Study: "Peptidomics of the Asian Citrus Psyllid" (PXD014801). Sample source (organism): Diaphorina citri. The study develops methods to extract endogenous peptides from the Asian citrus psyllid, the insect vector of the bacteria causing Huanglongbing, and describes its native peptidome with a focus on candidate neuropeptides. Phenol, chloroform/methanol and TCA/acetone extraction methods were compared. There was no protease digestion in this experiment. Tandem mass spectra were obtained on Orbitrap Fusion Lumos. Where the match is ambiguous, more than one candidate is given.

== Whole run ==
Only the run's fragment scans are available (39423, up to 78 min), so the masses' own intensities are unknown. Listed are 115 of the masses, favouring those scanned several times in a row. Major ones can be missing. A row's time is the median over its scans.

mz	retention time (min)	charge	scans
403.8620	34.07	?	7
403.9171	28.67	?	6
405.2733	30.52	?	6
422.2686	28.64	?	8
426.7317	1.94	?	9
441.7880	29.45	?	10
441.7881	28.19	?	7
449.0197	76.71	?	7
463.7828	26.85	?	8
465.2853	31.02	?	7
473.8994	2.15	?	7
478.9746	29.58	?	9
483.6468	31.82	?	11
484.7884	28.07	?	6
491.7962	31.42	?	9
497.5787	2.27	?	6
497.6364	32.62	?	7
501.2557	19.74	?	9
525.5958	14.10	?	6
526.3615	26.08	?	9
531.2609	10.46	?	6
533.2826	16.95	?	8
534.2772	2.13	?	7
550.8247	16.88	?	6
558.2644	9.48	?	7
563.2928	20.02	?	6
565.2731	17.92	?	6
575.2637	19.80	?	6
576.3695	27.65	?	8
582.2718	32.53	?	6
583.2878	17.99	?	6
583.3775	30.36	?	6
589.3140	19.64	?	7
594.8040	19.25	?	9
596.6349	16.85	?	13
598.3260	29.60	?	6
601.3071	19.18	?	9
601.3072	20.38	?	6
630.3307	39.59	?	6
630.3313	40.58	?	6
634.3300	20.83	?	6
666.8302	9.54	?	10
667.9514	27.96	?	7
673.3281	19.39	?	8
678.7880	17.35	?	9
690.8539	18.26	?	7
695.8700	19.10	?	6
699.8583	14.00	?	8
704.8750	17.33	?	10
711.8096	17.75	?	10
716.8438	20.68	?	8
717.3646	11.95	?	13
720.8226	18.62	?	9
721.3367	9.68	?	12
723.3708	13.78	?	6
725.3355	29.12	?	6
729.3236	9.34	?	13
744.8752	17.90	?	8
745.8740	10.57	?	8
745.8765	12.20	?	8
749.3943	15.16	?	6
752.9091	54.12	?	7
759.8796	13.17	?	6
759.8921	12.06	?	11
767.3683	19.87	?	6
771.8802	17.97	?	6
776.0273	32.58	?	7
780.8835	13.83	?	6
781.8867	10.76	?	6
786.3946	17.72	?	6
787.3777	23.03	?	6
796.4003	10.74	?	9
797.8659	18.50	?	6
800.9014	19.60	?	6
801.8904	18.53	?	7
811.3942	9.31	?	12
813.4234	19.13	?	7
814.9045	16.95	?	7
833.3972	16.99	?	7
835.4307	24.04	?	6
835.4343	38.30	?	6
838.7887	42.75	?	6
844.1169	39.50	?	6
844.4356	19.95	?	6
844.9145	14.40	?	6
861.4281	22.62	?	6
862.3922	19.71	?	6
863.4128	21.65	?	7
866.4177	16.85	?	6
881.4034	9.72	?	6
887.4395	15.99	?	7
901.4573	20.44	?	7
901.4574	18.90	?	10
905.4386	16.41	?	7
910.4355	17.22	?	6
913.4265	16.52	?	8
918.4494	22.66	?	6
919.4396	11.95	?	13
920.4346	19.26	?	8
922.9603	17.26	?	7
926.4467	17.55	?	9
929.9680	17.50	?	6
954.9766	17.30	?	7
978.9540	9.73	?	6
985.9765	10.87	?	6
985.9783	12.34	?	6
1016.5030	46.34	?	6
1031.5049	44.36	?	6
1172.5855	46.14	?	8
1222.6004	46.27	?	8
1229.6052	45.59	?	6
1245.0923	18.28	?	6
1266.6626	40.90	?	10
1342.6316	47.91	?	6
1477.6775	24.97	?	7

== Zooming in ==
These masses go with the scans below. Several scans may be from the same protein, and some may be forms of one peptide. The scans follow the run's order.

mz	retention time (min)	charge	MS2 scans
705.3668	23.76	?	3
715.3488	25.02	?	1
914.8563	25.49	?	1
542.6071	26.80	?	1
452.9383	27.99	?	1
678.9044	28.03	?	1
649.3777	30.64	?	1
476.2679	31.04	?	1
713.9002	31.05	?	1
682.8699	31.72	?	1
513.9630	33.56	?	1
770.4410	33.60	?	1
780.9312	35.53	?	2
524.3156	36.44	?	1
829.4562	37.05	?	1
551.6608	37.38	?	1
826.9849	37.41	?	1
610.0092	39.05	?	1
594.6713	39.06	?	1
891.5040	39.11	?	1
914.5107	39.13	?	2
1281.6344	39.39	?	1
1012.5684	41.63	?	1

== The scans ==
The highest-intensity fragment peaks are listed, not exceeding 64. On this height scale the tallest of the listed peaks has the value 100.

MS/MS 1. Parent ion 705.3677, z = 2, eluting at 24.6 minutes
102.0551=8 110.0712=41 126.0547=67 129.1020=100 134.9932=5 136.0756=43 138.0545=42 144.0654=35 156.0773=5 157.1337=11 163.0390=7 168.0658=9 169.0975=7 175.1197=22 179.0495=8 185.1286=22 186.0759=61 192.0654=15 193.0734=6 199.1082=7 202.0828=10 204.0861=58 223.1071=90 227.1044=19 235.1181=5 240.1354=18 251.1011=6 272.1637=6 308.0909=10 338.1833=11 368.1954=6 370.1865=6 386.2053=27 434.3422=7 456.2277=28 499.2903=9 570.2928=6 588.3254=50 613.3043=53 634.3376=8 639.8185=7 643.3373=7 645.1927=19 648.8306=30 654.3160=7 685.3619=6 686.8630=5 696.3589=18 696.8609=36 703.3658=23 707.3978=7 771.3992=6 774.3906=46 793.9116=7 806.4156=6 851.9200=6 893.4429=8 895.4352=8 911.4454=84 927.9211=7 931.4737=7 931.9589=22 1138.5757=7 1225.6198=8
Assigned peaks:
H immonium: 110.0712
Y immonium: 136.0756
a2: 157.1337
y1: 175.1197
b2: 185.1286
SN internal: 202.0828
b3: 272.1637
y2: 338.1833
b4-H2O: 368.1954
b4: 386.2053
y7++: 456.2277
b5: 499.2903
y4: 588.3254
y10++: 613.3043
y11-H2O++: 639.8185
y11++: 648.8306
precursor-H2O++: 696.3589
precursor-NH3++: 696.8609
y5: 703.3658
y6: 774.3906
y7-H2O: 893.4429
y7: 911.4454
y9: 1138.5757
y10: 1225.6198
Suggested sequence: IASNIHADHLYR
Conf.: 0.99

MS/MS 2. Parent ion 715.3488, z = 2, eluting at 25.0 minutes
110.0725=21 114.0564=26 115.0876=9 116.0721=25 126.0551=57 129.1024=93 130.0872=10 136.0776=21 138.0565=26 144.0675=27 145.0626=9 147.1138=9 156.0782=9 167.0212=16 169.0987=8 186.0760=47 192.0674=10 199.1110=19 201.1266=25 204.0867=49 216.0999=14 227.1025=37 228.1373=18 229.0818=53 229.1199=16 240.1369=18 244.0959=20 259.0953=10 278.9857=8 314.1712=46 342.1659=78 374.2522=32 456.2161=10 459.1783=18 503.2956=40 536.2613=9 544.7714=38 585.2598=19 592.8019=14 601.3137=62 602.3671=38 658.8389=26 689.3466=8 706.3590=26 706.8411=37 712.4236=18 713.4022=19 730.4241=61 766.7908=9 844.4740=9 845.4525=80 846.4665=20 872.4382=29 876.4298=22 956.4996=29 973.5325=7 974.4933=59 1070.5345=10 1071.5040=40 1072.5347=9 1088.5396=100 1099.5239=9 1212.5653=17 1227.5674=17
Assigned peaks:
b1: 114.0564
y1-H2O: 129.1024
y1-NH3: 130.0872
y1: 147.1138
y2-NH3: 201.1266
NE-CO internal: 216.0999
LN internal: 228.1373
b2: 229.0818
DL internal: 229.1199
NE internal: 244.0959
a3: 314.1712
b3: 342.1659
y3: 374.2522
b4: 456.2161
y4: 503.2956
y9-NH3++: 536.2613
y9++: 544.7714
b5: 585.2598
y10-NH3++: 592.8019
y10++: 601.3137
y5: 602.3671
y11++: 658.8389
precursor-H2O++: 706.3590
precursor-NH3++: 706.8411
y6-H2O: 712.4236
y6-NH3: 713.4022
y6: 730.4241
y7: 845.4525
y8-H2O: 956.4996
y8: 974.4933
y9-H2O: 1070.5345
y9-NH3: 1071.5040
y9: 1088.5396
b10: 1212.5653
Suggested sequence: [+42.0106]-ADLNEDQVERAK
Conf.: 0.99

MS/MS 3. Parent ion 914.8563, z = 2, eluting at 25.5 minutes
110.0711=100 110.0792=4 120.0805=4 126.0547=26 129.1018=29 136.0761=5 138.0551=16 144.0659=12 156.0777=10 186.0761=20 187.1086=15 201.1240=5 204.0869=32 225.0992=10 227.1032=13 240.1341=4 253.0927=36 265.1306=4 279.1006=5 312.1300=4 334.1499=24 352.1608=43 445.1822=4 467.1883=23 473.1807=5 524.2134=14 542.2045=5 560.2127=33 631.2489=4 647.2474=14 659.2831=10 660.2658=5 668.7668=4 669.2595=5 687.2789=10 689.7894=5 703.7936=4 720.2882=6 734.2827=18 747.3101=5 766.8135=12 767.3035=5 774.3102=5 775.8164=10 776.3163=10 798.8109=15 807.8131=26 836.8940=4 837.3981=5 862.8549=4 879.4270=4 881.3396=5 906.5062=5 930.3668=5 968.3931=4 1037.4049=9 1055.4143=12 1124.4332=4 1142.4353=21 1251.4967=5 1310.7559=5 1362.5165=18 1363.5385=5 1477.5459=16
Assigned peaks:
H immonium: 110.0711
F immonium: 120.0805
Y immonium: 136.0761
a2: 187.1086
SH internal: 225.0992
HD internal: 253.0927
y2: 279.1006
SSH internal: 312.1300
b3-H2O: 334.1499
b3: 352.1608
b4: 467.1883
HDGY internal: 473.1807
b5: 524.2134
y5-H2O: 542.2045
y5: 560.2127
y6: 647.2474
a6: 659.2831
b6-H2O: 669.2595
b6: 687.2789
b13++: 703.7936
y7: 734.2827
b14++: 747.3101
b15-H2O++: 766.8135
b7: 774.3102
b15++: 775.8164
b15++ 13C: 776.3163
y15-H2O++: 798.8109
y15++: 807.8131
y8: 881.3396
b9-H2O: 930.3668
y9: 968.3931
y10-H2O: 1037.4049
y10: 1055.4143
y11-H2O: 1124.4332
y11: 1142.4353
b12-H2O: 1251.4967
y13: 1362.5165
y14: 1477.5459
Suggested sequence: DVHDGYSSSFSSHSGME
Conf.: 0.99

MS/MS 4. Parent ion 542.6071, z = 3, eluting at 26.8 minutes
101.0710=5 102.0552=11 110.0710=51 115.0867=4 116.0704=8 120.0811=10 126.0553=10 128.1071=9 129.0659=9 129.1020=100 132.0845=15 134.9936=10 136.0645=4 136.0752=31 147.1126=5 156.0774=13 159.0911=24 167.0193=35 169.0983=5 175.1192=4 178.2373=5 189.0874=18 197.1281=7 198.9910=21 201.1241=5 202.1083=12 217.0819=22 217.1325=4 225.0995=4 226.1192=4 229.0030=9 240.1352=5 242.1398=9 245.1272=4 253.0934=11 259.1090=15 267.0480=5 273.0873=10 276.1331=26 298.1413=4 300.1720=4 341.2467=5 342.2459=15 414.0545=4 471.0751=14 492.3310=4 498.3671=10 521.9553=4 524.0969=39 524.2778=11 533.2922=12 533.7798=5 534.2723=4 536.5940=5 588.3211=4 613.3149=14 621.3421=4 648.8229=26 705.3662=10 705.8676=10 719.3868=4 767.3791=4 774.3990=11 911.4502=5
Compared with scan 1, the neutral mass is about 216.08 Da heavier. The peaks in common include that scan's y1, y4, y6, y7, y10++ and y11++.
Assigned peaks:
E immonium: 102.0552
H immonium: 110.0710
Y immonium: 136.0752
y1: 175.1192
a2: 189.0874
b2: 217.0819
precursor-H2O+++: 536.5940
y4: 588.3211
y10++: 613.3149
y11++: 648.8229
y12++: 705.3662
y12++ 13C: 705.8676
y6: 774.3990
y7: 911.4502
Suggested sequence: SEIASNIHADHLYR
Conf.: 0.99

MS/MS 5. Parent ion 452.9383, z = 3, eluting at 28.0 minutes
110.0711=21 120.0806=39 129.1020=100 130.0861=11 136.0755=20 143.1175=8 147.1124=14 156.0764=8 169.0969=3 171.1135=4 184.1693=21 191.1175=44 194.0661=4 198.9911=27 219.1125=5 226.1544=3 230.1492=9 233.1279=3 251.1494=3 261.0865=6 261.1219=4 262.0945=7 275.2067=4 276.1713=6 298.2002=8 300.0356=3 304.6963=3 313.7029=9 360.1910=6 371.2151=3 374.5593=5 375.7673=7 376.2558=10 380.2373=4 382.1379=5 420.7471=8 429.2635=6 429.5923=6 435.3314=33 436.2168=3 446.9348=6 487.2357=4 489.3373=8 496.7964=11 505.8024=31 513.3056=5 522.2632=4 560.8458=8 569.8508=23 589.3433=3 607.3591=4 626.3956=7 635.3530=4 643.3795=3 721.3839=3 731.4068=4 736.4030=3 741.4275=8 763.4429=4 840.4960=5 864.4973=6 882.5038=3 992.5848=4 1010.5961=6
Assigned peaks:
H immonium: 110.0711
F immonium: 120.0806
y1-H2O: 129.1020
y1-NH3: 130.0861
GL-CO internal: 143.1175
y1: 147.1124
GL internal: 171.1135
a2: 191.1175
b2: 219.1125
TK internal: 230.1492
HL internal: 251.1494
y2: 275.2067
FK internal: 276.1713
y5-H2O++: 304.6963
y5++: 313.7029
y6++: 371.2151
y3: 376.2558
y10+++: 380.2373
y7++: 420.7471
precursor-H2O+++: 446.9348
y4: 489.3373
y9-H2O++: 496.7964
y9++: 505.8024
y10-H2O++: 560.8458
y10++: 569.8508
y5: 626.3956
y11++: 643.3795
b7: 731.4068
y6: 741.4275
y7: 840.4960
y9-H2O: 992.5848
y9: 1010.5961
Suggested sequence: AFKGLVDHLTKK
Conf.: 0.99

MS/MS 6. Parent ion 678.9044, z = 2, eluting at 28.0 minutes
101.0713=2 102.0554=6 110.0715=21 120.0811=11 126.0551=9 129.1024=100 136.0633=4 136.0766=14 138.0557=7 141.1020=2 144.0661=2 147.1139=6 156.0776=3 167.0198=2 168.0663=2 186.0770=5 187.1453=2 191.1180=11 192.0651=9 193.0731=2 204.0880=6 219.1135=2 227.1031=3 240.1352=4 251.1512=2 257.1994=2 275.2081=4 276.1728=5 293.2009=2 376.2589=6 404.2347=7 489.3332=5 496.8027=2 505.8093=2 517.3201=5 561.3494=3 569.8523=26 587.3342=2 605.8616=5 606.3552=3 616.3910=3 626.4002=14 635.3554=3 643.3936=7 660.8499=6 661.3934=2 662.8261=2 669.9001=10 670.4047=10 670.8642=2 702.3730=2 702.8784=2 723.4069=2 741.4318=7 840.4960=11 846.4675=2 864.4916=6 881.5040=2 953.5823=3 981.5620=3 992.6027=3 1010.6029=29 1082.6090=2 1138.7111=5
Same neutral mass as scan 5, in a different charge state and at about the same time. Shared peaks include scan 5's y4, y5, y6, y7, y9, y9++, y10++ and y11++.
Assigned peaks:
H immonium: 110.0715
F immonium: 120.0811
y1-H2O: 129.1024
y1: 147.1139
a2: 191.1180
b2: 219.1135
HL internal: 251.1512
y2-H2O: 257.1994
y2: 275.2081
FK internal: 276.1728
y3: 376.2589
b4: 404.2347
y4: 489.3332
y9-H2O++: 496.8027
y9++: 505.8093
b5: 517.3201
y10-NH3++: 561.3494
y10++: 569.8523
b11++: 605.8616
b6: 616.3910
y5: 626.4002
y11++: 643.3936
precursor-H2O++: 669.9001
precursor-NH3++: 670.4047
y6-H2O: 723.4069
y6: 741.4318
y7: 840.4960
y8: 953.5823
b9: 981.5620
y9-H2O: 992.6027
y9: 1010.6029
b10: 1082.6090
y10: 1138.7111
Suggested sequence: AFKGLVDHLTKK
Conf.: 0.99

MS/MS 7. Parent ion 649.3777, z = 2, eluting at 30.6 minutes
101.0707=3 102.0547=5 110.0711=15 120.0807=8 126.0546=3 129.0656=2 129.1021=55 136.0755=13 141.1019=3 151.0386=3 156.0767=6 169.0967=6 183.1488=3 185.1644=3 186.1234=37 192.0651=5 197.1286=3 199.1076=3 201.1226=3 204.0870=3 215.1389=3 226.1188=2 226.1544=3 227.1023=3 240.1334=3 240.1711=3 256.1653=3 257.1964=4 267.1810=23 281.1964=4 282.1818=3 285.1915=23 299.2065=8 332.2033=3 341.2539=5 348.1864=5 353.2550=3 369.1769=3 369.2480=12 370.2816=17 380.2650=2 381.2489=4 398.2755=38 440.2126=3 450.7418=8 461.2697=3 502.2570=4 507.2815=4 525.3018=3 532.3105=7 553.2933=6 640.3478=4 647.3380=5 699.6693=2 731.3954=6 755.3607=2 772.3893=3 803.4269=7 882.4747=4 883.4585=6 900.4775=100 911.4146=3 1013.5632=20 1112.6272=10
Assigned peaks:
y1-H2O: 129.1021
b2-NH3: 169.0967
b2: 186.1234
LS internal: 201.1226
a3: 257.1964
b3-H2O: 267.1810
b3: 285.1915
KVL internal: 341.2539
y3: 348.1864
PGVD internal: 369.1769
a4: 370.2816
b4-H2O: 380.2650
b4-NH3: 381.2489
b4: 398.2755
PGVDA internal: 440.2126
y9++: 450.7418
y4: 461.2697
y10++: 507.2815
y5: 532.3105
PGVDAL internal: 553.2933
y6: 647.3380
y8: 803.4269
y9-H2O: 882.4747
y9-NH3: 883.4585
y9: 900.4775
y10: 1013.5632
y11: 1112.6272
Suggested sequence: GKVLPGVDALSNK
Conf.: 0.99

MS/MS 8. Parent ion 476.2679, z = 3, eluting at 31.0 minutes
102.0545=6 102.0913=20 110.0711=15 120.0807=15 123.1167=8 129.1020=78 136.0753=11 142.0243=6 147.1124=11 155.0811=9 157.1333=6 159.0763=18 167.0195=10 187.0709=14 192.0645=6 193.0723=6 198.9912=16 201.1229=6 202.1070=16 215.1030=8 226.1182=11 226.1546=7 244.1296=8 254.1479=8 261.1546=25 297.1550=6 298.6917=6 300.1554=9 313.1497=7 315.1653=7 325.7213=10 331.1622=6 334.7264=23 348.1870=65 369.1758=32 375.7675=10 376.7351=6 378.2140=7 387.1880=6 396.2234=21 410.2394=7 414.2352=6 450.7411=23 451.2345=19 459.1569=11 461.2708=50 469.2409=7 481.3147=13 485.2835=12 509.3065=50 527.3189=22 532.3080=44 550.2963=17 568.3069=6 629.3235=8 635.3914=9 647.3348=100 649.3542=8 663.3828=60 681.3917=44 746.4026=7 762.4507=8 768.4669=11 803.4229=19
Against scan 7, this peptide measures about 129.04 Da heavier. The peaks in common include scan 7's y3, y4, y5, y6, y8 and y9++. Shifted by that mass: that scan's b2 to 315.1653 (b3 here), b3 to 414.2352 (b4 here), b4 to 527.3189 (b5 here).
Assigned peaks:
a1: 102.0545
y1-H2O: 129.1020
y1: 147.1124
PG internal: 155.0811
a2: 159.0763
b2: 187.0709
LS internal: 201.1229
VD internal: 215.1030
y2-NH3: 244.1296
PGV internal: 254.1479
y2: 261.1546
b3-H2O: 297.1550
DAL internal: 300.1554
b3: 315.1653
y3-NH3: 331.1622
y3: 348.1870
PGVD internal: 369.1758
DALS internal: 387.1880
b4-H2O: 396.2234
b4: 414.2352
y9++: 450.7411
y4: 461.2708
b5-H2O: 509.3065
b5: 527.3189
y5: 532.3080
y6-H2O: 629.3235
y6: 647.3348
b7-H2O: 663.3828
b7: 681.3917
y7: 746.4026
b8-H2O: 762.4507
y8: 803.4229
Suggested sequence: EGKVLPGVDALSNK
Conf.: 0.99

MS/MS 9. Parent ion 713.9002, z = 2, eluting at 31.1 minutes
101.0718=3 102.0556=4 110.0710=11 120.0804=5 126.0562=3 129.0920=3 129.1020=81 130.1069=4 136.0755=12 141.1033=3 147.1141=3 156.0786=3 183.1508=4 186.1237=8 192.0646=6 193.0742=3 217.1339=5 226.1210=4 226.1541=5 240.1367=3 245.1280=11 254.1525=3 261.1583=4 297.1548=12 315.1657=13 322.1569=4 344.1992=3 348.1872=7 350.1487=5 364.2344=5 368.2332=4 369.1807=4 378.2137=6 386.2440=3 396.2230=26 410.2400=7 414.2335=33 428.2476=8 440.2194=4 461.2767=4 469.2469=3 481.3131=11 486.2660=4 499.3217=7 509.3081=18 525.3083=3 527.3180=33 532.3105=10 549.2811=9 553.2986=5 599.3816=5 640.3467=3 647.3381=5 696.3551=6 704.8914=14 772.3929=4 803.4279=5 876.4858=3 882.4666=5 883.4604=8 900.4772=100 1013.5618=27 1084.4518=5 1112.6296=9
The same neutral mass as scan 8, in a different charge state and at about the same time. Recurring here: that scan's b5, y1, y2, y3, y4, y5, y6 and y8.
Assigned peaks:
a1: 102.0556
y1-H2O: 129.1020
y1-H2O 13C: 130.1069
y1: 147.1141
GK internal: 186.1237
y2: 261.1583
b3-H2O: 297.1548
b3: 315.1657
y3: 348.1872
b4-H2O: 396.2230
b4: 414.2335
y4: 461.2767
a5: 499.3217
b5-H2O: 509.3081
b5: 527.3180
y5: 532.3105
PGVDAL internal: 553.2986
y6: 647.3381
precursor-H2O++: 704.8914
y8: 803.4279
y9-H2O: 882.4666
y9-NH3: 883.4604
y9: 900.4772
y10: 1013.5618
y11: 1112.6296
Suggested sequence: EGKVLPGVDALSNK
Conf.: 0.99

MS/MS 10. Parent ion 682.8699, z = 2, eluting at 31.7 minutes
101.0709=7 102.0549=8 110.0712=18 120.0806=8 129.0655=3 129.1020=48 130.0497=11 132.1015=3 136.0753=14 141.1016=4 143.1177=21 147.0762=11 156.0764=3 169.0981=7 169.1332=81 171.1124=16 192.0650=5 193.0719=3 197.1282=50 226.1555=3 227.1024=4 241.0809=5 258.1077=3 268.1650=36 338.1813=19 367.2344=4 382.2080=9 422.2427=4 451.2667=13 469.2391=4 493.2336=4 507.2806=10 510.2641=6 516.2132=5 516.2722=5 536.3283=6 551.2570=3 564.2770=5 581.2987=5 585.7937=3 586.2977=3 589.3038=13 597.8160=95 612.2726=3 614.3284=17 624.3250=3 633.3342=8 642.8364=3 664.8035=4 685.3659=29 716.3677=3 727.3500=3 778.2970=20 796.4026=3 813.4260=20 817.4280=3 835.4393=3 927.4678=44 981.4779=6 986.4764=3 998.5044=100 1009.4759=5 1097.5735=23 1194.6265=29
Assigned peaks:
Q immonium: 101.0709
Y immonium: 136.0753
AP-CO internal: 141.1016
a2: 143.1177
AP internal: 169.0981
PV-CO internal: 169.1332
b2: 171.1124
PV internal: 197.1282
b3: 268.1650
y2: 338.1813
b4: 367.2344
PVAN internal: 382.2080
y3: 451.2667
PVANQ internal: 510.2641
y10-NH3++: 589.3038
y10++: 597.8160
y4: 614.3284
y11++: 633.3342
y5: 685.3659
y6-NH3: 796.4026
y6: 813.4260
y7: 927.4678
y8-NH3: 981.4779
y8: 998.5044
y9: 1097.5735
y10: 1194.6265
Suggested sequence: VAPVANQAYIRY
Conf.: 0.99

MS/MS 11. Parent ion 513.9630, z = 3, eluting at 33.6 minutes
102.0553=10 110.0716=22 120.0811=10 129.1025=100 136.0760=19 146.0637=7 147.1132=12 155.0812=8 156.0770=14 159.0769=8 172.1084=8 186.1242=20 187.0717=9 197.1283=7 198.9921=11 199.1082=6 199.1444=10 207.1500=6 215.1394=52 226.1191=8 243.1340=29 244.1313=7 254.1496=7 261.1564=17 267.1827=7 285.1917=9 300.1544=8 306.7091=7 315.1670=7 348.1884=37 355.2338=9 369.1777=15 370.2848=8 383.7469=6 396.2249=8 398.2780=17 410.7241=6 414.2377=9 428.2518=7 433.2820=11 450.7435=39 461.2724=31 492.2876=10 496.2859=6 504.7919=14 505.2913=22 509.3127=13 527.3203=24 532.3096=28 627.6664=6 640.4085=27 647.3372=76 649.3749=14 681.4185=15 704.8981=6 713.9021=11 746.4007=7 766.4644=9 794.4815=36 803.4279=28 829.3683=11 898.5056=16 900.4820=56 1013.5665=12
Against scan 9, this peptide measures about 113.08 Da heavier. The peaks in common include that scan's y2, y3, y4, y5, y6, y8, y9 and y10. Moved by the same mass: that scan's b3 to 428.2518 (b4 here), b4 to 527.3203 (b5 here), b5 to 640.4085 (b6 here).
Assigned peaks:
E immonium: 102.0553
y1-H2O: 129.1025
y1: 147.1132
PG internal: 155.0812
EG-CO internal: 159.0769
GK internal: 186.1242
EG internal: 187.0717
a2: 215.1394
b2: 243.1340
y2-NH3: 244.1313
PGV internal: 254.1496
y2: 261.1564
GKV internal: 285.1917
b3: 300.1544
y6-H2O++: 315.1670
y3: 348.1884
PGVD internal: 369.1777
GKVL internal: 398.2780
EGKV internal: 414.2377
b4: 428.2518
y9++: 450.7435
y4: 461.2724
b10++: 504.7919
b5-H2O: 509.3127
b5: 527.3203
y5: 532.3096
b6: 640.4085
y6: 647.3372
y13++: 649.3749
y14-H2O++: 704.8981
y14++: 713.9021
y7: 746.4007
b8: 794.4815
y8: 803.4279
y9: 900.4820
y10: 1013.5665
Suggested sequence: LEGKVLPGVDALSNK
Conf.: 0.99

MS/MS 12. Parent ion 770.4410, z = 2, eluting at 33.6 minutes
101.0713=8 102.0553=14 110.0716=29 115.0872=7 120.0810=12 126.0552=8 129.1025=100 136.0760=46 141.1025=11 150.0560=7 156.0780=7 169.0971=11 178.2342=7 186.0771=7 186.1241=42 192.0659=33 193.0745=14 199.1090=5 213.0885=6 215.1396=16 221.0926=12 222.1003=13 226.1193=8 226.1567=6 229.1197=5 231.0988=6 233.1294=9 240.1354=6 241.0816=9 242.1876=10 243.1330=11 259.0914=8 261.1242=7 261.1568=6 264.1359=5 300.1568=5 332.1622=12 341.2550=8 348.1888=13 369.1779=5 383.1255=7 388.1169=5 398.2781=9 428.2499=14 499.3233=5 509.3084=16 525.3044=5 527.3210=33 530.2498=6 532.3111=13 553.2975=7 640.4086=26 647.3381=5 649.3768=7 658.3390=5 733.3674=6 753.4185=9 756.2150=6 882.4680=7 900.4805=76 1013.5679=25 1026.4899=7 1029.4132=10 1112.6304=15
The same neutral mass as scan 11, in a different charge state and at about the same time. Recurring here: that scan's b6, y2, y3, y5, y6, y9, y10 and y13++.
Assigned peaks:
E immonium: 102.0553
y1-H2O: 129.1025
a2: 215.1396
b2: 243.1330
y2: 261.1568
b3: 300.1568
KVL internal: 341.2550
y3: 348.1888
PGVD internal: 369.1779
GKVL internal: 398.2781
b4: 428.2499
a5: 499.3233
b5-H2O: 509.3084
b5: 527.3210
y5: 532.3111
PGVDAL internal: 553.2975
b6: 640.4086
y6: 647.3381
y13++: 649.3768
y9-H2O: 882.4680
y9: 900.4805
y10: 1013.5679
y11: 1112.6304
Suggested sequence: LEGKVLPGVDALSNK
Conf.: 0.99

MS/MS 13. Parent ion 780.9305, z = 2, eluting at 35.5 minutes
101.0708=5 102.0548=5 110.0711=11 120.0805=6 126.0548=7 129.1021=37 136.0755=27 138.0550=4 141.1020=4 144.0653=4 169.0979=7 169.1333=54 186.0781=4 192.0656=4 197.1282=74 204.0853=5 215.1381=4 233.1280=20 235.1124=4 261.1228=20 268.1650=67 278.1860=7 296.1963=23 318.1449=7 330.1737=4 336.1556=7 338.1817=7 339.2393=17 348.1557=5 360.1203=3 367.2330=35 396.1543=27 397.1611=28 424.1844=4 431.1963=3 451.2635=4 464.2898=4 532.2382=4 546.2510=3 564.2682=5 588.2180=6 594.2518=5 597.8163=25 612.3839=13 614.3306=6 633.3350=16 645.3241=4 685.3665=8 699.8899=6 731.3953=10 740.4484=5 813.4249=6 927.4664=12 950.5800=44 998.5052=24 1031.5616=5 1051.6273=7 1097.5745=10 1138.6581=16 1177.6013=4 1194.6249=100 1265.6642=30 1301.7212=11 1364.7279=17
Relative to scan 10, the neutral mass is about 196.12 Da heavier. Recurring here: that scan's y5, y6, y7, y8, y9, y10, y10++ and y11++. Shifted by that mass: that scan's b2 to 367.2330 (b4 here), b3 to 464.2898 (b5 here).
Assigned peaks:
Q immonium: 101.0708
Y immonium: 136.0755
AP-CO internal: 141.1020
AP internal: 169.0979
a2: 169.1333
b2: 197.1282
PVA internal: 268.1650
b3-H2O: 278.1860
b3: 296.1963
y2: 338.1817
a4: 339.2393
b4: 367.2330
y3: 451.2635
b5: 464.2898
y10++: 597.8163
y4: 614.3306
y11++: 633.3350
y5: 685.3665
y13++: 731.3953
y6: 813.4249
y7: 927.4664
y8: 998.5052
y9: 1097.5745
y10-NH3: 1177.6013
y10: 1194.6249
y11: 1265.6642
y12: 1364.7279
Suggested sequence: VPVAPVANQAYIRY
Conf.: 0.99
Probable second peptide in the scan: YPYSTPIQPVVRAA (2+), giving b2 261.1228, b3 424.1844, y6 612.3839, y9 950.5800, y10 1051.6273, y11 1138.6581, y12 1301.7212

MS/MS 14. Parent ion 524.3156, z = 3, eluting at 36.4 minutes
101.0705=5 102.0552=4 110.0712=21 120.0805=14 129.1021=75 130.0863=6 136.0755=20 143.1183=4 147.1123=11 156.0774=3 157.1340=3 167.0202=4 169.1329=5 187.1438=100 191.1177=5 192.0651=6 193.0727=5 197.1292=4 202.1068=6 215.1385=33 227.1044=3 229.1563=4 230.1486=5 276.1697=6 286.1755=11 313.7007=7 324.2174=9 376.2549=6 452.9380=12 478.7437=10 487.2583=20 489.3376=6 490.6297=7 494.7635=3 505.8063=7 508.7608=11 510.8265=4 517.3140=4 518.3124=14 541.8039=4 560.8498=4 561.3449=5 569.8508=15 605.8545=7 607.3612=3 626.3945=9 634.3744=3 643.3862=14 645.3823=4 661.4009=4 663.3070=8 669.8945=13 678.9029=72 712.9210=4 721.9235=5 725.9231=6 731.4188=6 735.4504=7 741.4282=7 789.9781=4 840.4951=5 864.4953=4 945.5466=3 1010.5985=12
Compared with scan 6, this peptide measures about 214.13 Da heavier. Shared peaks include scan 6's y4, y5, y6, y7, y9, y9++, y10++ and y11++. Moved by the same mass, divided by the ion's charge: scan 6's b11++ to 712.9210 (b13++ here).
Assigned peaks:
H immonium: 110.0712
F immonium: 120.0805
y1-H2O: 129.1021
y1-NH3: 130.0863
y1: 147.1123
a2: 187.1438
b2-H2O: 197.1292
b2: 215.1385
TK internal: 230.1486
FK internal: 276.1697
b3: 286.1755
y5++: 313.7007
y3: 376.2549
y12+++: 452.9380
y4: 489.3376
y13+++: 490.6297
y9++: 505.8063
precursor-H2O+++: 518.3124
b10++: 541.8039
y10-H2O++: 560.8498
b5: 561.3449
y10++: 569.8508
y5: 626.3945
y11-H2O++: 634.3744
y11++: 643.3862
y12-H2O++: 669.8945
y12++: 678.9029
b13++: 712.9210
y13++: 735.4504
y6: 741.4282
y7: 840.4951
b9: 945.5466
y9: 1010.5985
Suggested sequence: TLAFKGLVDHLTKK
Conf.: 0.99

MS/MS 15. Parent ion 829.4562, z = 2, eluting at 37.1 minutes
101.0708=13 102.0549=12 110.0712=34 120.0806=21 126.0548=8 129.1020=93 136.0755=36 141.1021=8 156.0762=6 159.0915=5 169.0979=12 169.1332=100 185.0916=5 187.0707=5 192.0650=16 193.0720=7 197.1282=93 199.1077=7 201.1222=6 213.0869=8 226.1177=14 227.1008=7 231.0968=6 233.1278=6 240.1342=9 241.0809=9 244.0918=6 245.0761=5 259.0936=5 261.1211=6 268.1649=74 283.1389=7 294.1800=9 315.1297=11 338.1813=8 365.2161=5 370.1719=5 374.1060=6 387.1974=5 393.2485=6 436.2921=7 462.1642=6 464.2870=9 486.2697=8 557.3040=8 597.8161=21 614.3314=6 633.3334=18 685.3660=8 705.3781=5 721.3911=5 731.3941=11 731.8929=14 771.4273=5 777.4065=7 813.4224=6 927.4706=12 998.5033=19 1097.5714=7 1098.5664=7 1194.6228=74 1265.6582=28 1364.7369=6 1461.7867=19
Relative to scan 13, this peptide measures about 97.05 Da heavier. Shared peaks include scan 13's y8, y9, y10, y10++, y11, y11++, y12 and y13++. Shifted by that mass: that scan's b2 to 294.1800 (b3 here), b3 to 393.2485 (b4 here), b4 to 464.2870 (b5 here).
Assigned peaks:
Q immonium: 101.0708
Y immonium: 136.0755
AP-CO internal: 141.1021
AP internal: 169.0979
a2: 169.1332
b2: 197.1282
PVA internal: 268.1649
b3: 294.1800
y2: 338.1813
PVAP internal: 365.2161
b4: 393.2485
a5: 436.2921
b5: 464.2870
y10++: 597.8161
y4: 614.3314
y11++: 633.3334
y5: 685.3660
y13++: 731.3941
y13++ 13C: 731.8929
y6: 813.4224
y7: 927.4706
y8: 998.5033
y9: 1097.5714
y9 13C: 1098.5664
y10: 1194.6228
y11: 1265.6582
y12: 1364.7369
y13: 1461.7867
Suggested sequence: PVPVAPVANQAYIRY
Conf.: 0.99

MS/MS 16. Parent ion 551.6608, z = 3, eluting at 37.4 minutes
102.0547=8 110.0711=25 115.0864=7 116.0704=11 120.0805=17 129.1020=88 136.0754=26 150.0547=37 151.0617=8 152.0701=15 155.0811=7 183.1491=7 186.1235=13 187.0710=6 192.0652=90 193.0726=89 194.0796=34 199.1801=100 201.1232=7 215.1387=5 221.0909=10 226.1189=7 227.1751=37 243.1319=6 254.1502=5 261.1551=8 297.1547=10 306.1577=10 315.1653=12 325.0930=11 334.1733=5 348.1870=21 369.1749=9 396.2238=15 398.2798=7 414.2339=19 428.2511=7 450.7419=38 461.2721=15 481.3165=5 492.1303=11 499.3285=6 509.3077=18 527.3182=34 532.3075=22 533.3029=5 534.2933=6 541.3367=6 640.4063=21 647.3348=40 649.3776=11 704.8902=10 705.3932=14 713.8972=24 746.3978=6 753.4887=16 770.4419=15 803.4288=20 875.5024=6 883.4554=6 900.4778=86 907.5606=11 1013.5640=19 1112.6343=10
Relative to scan 12, the neutral mass is about 113.09 Da heavier. Recurring here: that scan's y2, y3, y5, y6, y9, y10, y11 and y13++. Shifted by that mass: that scan's b4 to 541.3367 (b5 here), b5 to 640.4063 (b6 here), b6 to 753.4887 (b7 here).
Assigned peaks:
E immonium: 102.0547
y1-H2O: 129.1020
PG internal: 155.0811
GK internal: 186.1235
EG internal: 187.0710
a2: 199.1801
LS internal: 201.1232
LE-CO internal: 215.1387
b2: 227.1751
LE internal: 243.1319
PGV internal: 254.1502
y2: 261.1551
y6-H2O++: 315.1653
y3: 348.1870
PGVD internal: 369.1749
EGKV internal: 414.2339
LEGK internal: 428.2511
y9++: 450.7419
y4: 461.2721
y5: 532.3075
b5: 541.3367
b6: 640.4063
y6: 647.3348
y13++: 649.3776
y14-H2O++: 704.8902
y14-NH3++: 705.3932
y14++: 713.8972
y7: 746.3978
b7: 753.4887
y15++: 770.4419
y8: 803.4288
y9-NH3: 883.4554
y9: 900.4778
b9: 907.5606
y10: 1013.5640
y11: 1112.6343
Suggested sequence: LLEGKVLPGVDALSNK
Conf.: 0.99

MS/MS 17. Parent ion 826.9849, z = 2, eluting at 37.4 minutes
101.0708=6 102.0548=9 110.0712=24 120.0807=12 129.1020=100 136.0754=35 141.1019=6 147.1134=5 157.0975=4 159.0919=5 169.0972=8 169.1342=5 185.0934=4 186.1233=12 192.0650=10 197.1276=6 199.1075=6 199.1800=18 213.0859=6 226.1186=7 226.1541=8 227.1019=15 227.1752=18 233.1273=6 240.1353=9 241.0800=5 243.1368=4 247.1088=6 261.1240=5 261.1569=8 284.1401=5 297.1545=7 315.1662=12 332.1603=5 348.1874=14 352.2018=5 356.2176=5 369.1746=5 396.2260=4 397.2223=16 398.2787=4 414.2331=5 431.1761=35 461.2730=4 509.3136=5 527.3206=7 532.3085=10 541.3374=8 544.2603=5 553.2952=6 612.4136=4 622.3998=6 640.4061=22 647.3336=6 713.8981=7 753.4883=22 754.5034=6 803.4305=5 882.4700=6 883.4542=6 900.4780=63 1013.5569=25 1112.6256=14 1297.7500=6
Same neutral mass as scan 16, at another charge and at about the same time. The peaks in common include that scan's y4, y5, y6, y8, y9, y10, y11 and y14++.
Assigned peaks:
E immonium: 102.0548
y1-H2O: 129.1020
y1: 147.1134
a2: 199.1800
b2: 227.1752
y2: 261.1569
EGK-H2O internal: 297.1545
EGK internal: 315.1662
y3: 348.1874
b3: 356.2176
PGVD internal: 369.1746
GKVL internal: 398.2787
EGKV internal: 414.2331
y4: 461.2730
y5: 532.3085
b5: 541.3374
PGVDAL internal: 553.2952
b6-H2O: 622.3998
b6: 640.4061
y6: 647.3336
y14++: 713.8981
b7: 753.4883
y8: 803.4305
y9-H2O: 882.4700
y9-NH3: 883.4542
y9: 900.4780
y10: 1013.5569
y11: 1112.6256
y13: 1297.7500
Suggested sequence: LLEGKVLPGVDALSNK
Conf.: 0.99

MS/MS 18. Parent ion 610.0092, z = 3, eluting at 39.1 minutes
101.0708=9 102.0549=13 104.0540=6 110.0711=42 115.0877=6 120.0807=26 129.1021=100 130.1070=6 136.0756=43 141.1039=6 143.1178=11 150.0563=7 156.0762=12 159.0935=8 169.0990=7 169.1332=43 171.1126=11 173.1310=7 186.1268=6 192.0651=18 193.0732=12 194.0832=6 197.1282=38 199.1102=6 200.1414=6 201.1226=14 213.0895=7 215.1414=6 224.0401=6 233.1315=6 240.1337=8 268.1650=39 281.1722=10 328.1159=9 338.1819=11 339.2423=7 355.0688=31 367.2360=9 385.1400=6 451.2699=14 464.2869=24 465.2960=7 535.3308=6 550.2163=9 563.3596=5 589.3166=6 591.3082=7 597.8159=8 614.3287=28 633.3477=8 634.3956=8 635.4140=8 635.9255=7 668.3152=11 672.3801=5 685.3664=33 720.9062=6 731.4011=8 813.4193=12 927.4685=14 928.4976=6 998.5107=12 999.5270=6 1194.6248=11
Relative to scan 15, the neutral mass is about 170.11 Da heavier. Shared peaks include scan 15's y4, y5, y6, y7, y8, y10, y10++ and y13++. Shifted by that mass: that scan's b2 to 367.2360 (b4 here), b3 to 464.2869 (b5 here), b4 to 563.3596 (b6 here), b5 to 634.3956 (b7 here).
Assigned peaks:
Q immonium: 101.0708
Y immonium: 136.0756
a2: 143.1178
b2: 171.1126
b3: 268.1650
y2: 338.1819
b4: 367.2360
y3: 451.2699
b5: 464.2869
b6: 563.3596
y10++: 597.8159
y4: 614.3287
b7: 634.3956
y5: 685.3664
y13++: 731.4011
y6: 813.4193
y7: 927.4685
y8: 998.5107
y10: 1194.6248
Suggested sequence: VAPVPVAPVANQAYIRY
Conf.: 0.99

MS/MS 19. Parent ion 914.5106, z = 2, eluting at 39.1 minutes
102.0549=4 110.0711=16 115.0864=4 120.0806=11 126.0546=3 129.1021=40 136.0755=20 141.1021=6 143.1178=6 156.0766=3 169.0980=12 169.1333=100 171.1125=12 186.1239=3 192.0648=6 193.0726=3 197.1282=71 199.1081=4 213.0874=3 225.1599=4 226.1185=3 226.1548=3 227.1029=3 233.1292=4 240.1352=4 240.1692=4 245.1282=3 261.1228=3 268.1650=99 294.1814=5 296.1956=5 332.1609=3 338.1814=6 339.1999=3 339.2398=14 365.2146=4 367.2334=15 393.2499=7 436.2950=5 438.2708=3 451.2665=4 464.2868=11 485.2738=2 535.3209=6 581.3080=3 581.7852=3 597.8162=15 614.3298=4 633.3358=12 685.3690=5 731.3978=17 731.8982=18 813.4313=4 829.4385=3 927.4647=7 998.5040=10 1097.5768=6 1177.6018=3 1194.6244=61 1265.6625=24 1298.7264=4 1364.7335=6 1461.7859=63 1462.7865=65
Same neutral mass as scan 18, at another charge and at about the same time. The peaks in common include scan 18's y4, y5, y6, y7, y8, y10, y10++ and y13++.
Assigned peaks:
Y immonium: 136.0755
AP-CO internal: 141.1021
a2: 143.1178
AP internal: 169.0980
PV-CO internal: 169.1333
b2: 171.1125
PV internal: 197.1282
a3: 240.1692
b3: 268.1650
PVP internal: 294.1814
VPV internal: 296.1956
y2: 338.1814
APVA internal: 339.1999
a4: 339.2398
b4: 367.2334
PVPV internal: 393.2499
a5: 436.2950
y3: 451.2665
b5: 464.2868
PVAPVA internal: 535.3209
PVANQA internal: 581.3080
y10++: 597.8162
y4: 614.3298
y11++: 633.3358
y5: 685.3690
y13++: 731.3978
y13++ 13C: 731.8982
y6: 813.4313
y7: 927.4647
y8: 998.5040
y9: 1097.5768
y10-NH3: 1177.6018
y10: 1194.6244
y11: 1265.6625
y12: 1364.7335
y13: 1461.7859
y13 13C: 1462.7865
Suggested sequence: VAPVPVAPVANQAYIRY
Conf.: 0.99

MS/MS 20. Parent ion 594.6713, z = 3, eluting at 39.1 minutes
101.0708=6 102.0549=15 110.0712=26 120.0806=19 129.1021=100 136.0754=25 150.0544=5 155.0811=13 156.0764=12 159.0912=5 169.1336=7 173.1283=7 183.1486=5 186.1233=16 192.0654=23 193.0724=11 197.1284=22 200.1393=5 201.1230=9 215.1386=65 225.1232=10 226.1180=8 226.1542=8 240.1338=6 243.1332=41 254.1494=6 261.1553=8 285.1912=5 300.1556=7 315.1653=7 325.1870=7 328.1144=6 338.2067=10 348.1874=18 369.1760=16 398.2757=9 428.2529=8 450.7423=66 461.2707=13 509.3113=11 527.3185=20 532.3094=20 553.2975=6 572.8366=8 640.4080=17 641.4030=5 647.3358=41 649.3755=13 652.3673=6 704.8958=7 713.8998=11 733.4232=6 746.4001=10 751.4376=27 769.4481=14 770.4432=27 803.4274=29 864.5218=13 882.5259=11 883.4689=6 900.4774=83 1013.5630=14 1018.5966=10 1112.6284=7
Compared with scan 16, this peptide measures about 129.03 Da heavier. Shared peaks include that scan's y8, y9, y9++, y10, y11, y13++, y14++ and y15++. Moved by the same mass: that scan's b6 to 769.4481 (b7 here), b7 to 882.5259 (b8 here).
Assigned peaks:
a1: 102.0549
y1-H2O: 129.1021
PG internal: 155.0811
LS-CO internal: 173.1283
GK internal: 186.1233
LS internal: 201.1230
a2: 215.1386
b2-H2O: 225.1232
b2: 243.1332
PGV internal: 254.1494
y2: 261.1553
GKV internal: 285.1912
LEG internal: 300.1556
y6-H2O++: 315.1653
b3-H2O: 338.2067
y3: 348.1874
PGVD internal: 369.1760
GKVL internal: 398.2757
LEGK internal: 428.2529
y9++: 450.7423
y4: 461.2707
y5: 532.3094
PGVDAL internal: 553.2975
y6: 647.3358
y13++: 649.3755
b6-H2O: 652.3673
y14-H2O++: 704.8958
y14++: 713.8998
y7: 746.4001
b7-H2O: 751.4376
b7: 769.4481
y15++: 770.4432
y8: 803.4274
b8-H2O: 864.5218
b8: 882.5259
y9: 900.4774
y10: 1013.5630
b10-H2O: 1018.5966
y11: 1112.6284
Suggested sequence: ELLEGKVLPGVDALSNK
Conf.: 0.99

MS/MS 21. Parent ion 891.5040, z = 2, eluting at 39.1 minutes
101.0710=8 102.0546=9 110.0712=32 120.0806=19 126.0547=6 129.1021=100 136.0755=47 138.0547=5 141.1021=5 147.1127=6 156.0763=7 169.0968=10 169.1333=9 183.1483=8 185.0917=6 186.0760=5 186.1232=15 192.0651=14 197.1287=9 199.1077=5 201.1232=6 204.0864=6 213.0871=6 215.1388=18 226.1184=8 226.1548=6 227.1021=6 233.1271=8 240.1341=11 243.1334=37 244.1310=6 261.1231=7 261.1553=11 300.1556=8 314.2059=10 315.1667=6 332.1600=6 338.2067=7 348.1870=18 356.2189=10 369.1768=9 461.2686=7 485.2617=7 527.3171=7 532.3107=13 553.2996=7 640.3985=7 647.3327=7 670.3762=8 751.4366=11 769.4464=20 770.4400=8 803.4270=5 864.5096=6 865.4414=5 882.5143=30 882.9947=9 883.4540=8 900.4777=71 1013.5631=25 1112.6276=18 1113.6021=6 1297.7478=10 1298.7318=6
Same neutral mass as scan 20, at another charge and at about the same time. Recurring here: that scan's y4, y5, y6, y8, y9, y10, y11 and y15++.
Assigned peaks:
a1: 102.0546
y1-H2O: 129.1021
y1: 147.1127
GK internal: 186.1232
LS internal: 201.1232
a2: 215.1388
b2: 243.1334
y2-NH3: 244.1310
y2: 261.1553
LEG internal: 300.1556
EGK internal: 315.1667
b3-H2O: 338.2067
y3: 348.1870
b3: 356.2189
PGVD internal: 369.1768
y4: 461.2686
b4: 485.2617
y5: 532.3107
PGVDAL internal: 553.2996
y6: 647.3327
b6: 670.3762
b7-H2O: 751.4366
b7: 769.4464
y15++: 770.4400
y8: 803.4270
b8-H2O: 864.5096
precursor-NH3++: 882.9947
y9-NH3: 883.4540
y9: 900.4777
y10: 1013.5631
y11: 1112.6276
y13: 1297.7478
Suggested sequence: ELLEGKVLPGVDALSNK
Conf.: 0.99

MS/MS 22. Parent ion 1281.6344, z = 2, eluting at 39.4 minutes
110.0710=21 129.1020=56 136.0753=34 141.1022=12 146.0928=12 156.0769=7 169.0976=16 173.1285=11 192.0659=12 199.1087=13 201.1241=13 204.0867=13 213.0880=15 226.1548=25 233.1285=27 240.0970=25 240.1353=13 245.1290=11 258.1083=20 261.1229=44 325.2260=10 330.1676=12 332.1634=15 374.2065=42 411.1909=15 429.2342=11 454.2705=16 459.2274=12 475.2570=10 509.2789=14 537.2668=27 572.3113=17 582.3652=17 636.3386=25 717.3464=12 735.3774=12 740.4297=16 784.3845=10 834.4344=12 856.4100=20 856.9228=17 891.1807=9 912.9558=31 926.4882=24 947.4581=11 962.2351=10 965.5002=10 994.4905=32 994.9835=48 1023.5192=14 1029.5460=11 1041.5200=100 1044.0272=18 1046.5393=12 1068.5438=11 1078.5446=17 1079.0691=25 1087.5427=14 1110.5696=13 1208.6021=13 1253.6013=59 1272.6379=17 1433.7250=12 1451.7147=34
Assigned peaks:
Y immonium: 136.0753
SL-CO internal: 173.1285
PT internal: 199.1087
SL internal: 201.1241
DP internal: 213.0880
b2: 226.1548
PY-CO internal: 233.1285
y2-H2O: 258.1083
PY internal: 261.1229
b3: 325.2260
SLE internal: 330.1676
PYL internal: 374.2065
PDPT internal: 411.1909
VSLE internal: 429.2342
b4: 454.2705
PTPY internal: 459.2274
TPYL internal: 475.2570
PTPYL internal: 572.3113
b5: 582.3652
PYLYV internal: 636.3386
b14-H2O++: 717.3464
PTPYLY internal: 735.3774
b7: 740.4297
y7-NH3: 834.4344
b16++: 856.4100
b17++: 912.9558
b9: 926.4882
b18++: 994.4905
b18++ 13C: 994.9835
b10-H2O: 1023.5192
b10: 1041.5200
b19++: 1044.0272
b20-H2O++: 1078.5446
b20++: 1087.5427
b22++: 1208.6021
b12: 1253.6013
precursor-H2O++: 1272.6379
b14: 1451.7147
Suggested sequence: PKVEKSAGEDPDPTPYLYVSLEQ
Conf.: 0.99

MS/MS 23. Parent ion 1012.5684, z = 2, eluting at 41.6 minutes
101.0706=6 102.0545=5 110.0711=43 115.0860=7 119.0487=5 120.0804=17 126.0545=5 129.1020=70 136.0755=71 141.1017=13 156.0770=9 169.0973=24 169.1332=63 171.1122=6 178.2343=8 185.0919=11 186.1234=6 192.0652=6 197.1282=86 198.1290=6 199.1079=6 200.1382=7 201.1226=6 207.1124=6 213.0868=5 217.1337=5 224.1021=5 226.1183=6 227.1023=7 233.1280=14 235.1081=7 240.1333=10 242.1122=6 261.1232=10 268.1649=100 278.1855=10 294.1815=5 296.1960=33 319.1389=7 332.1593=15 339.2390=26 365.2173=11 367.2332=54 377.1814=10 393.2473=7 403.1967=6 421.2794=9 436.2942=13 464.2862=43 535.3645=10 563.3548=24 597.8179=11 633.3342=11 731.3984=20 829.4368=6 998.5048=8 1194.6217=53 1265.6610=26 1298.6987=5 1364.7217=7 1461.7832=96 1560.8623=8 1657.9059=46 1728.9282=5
Against scan 19, the neutral mass is about 196.12 Da heavier. The peaks in common include that scan's y8, y10, y10++, y11, y11++, y12, y13 and y13++. Moved by the same mass: that scan's b2 to 367.2332 (b4 here), b3 to 464.2862 (b5 here), b4 to 563.3548 (b6 here).
Assigned peaks:
Q immonium: 101.0706
Y immonium: 136.0755
AP-CO internal: 141.1017
AP internal: 169.0973
a2: 169.1332
VA internal: 171.1122
b2: 197.1282
b2 13C: 198.1290
AY-CO internal: 207.1124
AY internal: 235.1081
PVA internal: 268.1649
b3-H2O: 278.1855
PVP internal: 294.1815
b3: 296.1960
a4: 339.2390
PVAP internal: 365.2173
b4: 367.2332
PVPV internal: 393.2473
a5: 436.2942
b5: 464.2862
b6: 563.3548
y10++: 597.8179
y11++: 633.3342
y13++: 731.3984
y8: 998.5048
y10: 1194.6217
y11: 1265.6610
y12: 1364.7217
y13: 1461.7832
y14: 1560.8623
y15: 1657.9059
y16: 1728.9282
Suggested sequence: VPVAPVPVAPVANQAYIRY
Conf.: 0.99

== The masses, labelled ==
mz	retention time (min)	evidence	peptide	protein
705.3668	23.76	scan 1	IASNIHADHLYR	NADH-ubiquinone oxidoreductase subunit 8 (A0A1S4EB99)
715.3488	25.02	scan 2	[+42.0106]-ADLNEDQVERAK	Myosin light chain alkali (A0A1S3CZ62)
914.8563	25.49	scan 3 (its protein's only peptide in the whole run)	DVHDGYSSSFSSHSGME	Uncharacterized protein LOC103524398 (A0A1S3DTJ3) (rests on one peptide)
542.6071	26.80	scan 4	SEIASNIHADHLYR	NADH-ubiquinone oxidoreductase subunit 8 (A0A1S4EB99)
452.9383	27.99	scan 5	AFKGLVDHLTKK	GST-7
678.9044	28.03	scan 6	AFKGLVDHLTKK	GST-7
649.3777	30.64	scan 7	GKVLPGVDALSNK	Phosphoglycerate kinase (A0A1S3D5F9)
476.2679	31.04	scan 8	EGKVLPGVDALSNK	Phosphoglycerate kinase (A0A1S3D5F9)
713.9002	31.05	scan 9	EGKVLPGVDALSNK	Phosphoglycerate kinase (A0A1S3D5F9)
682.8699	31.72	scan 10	VAPVANQAYIRY	Larval cuticle protein A2B-like (A0A1S3DFD7)
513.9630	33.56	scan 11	LEGKVLPGVDALSNK	Phosphoglycerate kinase (A0A1S3D5F9)
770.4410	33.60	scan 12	LEGKVLPGVDALSNK	Phosphoglycerate kinase (A0A1S3D5F9)
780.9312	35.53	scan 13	VPVAPVANQAYIRY	Larval cuticle protein A2B-like (A0A1S3DFD7)
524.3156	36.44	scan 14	TLAFKGLVDHLTKK	GST-7
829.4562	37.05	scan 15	PVPVAPVANQAYIRY	Larval cuticle protein A2B-like (A0A1S3DFD7)
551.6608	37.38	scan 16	LLEGKVLPGVDALSNK	Phosphoglycerate kinase (A0A1S3D5F9)
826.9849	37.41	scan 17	LLEGKVLPGVDALSNK	Phosphoglycerate kinase (A0A1S3D5F9)
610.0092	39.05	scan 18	VAPVPVAPVANQAYIRY	Larval cuticle protein A2B-like (A0A1S3DFD7)
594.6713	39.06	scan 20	ELLEGKVLPGVDALSNK	Phosphoglycerate kinase (A0A1S3D5F9)
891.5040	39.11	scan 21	ELLEGKVLPGVDALSNK	Phosphoglycerate kinase (A0A1S3D5F9)
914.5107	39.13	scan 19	VAPVPVAPVANQAYIRY	Larval cuticle protein A2B-like (A0A1S3DFD7)
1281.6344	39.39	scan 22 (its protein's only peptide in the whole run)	PKVEKSAGEDPDPTPYLYVSLEQ	Myosin heavy chain, muscle-like isoform X2 (A0A3Q0JLG5) (rests on one peptide)
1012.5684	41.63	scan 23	VPVAPVPVAPVANQAYIRY	Larval cuticle protein A2B-like (A0A1S3DFD7)

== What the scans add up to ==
- Scans 1 and 4: 2 peptides of NADH-ubiquinone oxidoreductase subunit 8 (LOC103508771, A0A1S4EB99). These scans cover residues 234-247 of its 247 residues.
- Scans 5, 6 and 14: 2 peptides of Glutathione S-transferase GST-7 (GST-7, A0A482LU55). These scans cover residues 203-216 of its 216 residues.
- Scans 7, 8, 9, 11, 12, 16, 17, 20 and 21: 5 peptides of Phosphoglycerate kinase (LOC103510946, A0A1S3D5F9). These scans cover residues 399-415 of its 415 residues.
- Scans 10, 13, 15, 18, 19 and 23: 5 peptides of Larval cuticle protein A2B-like (LOC103516677, A0A1S3DFD7). These scans cover residues 124-142 of its 142 residues.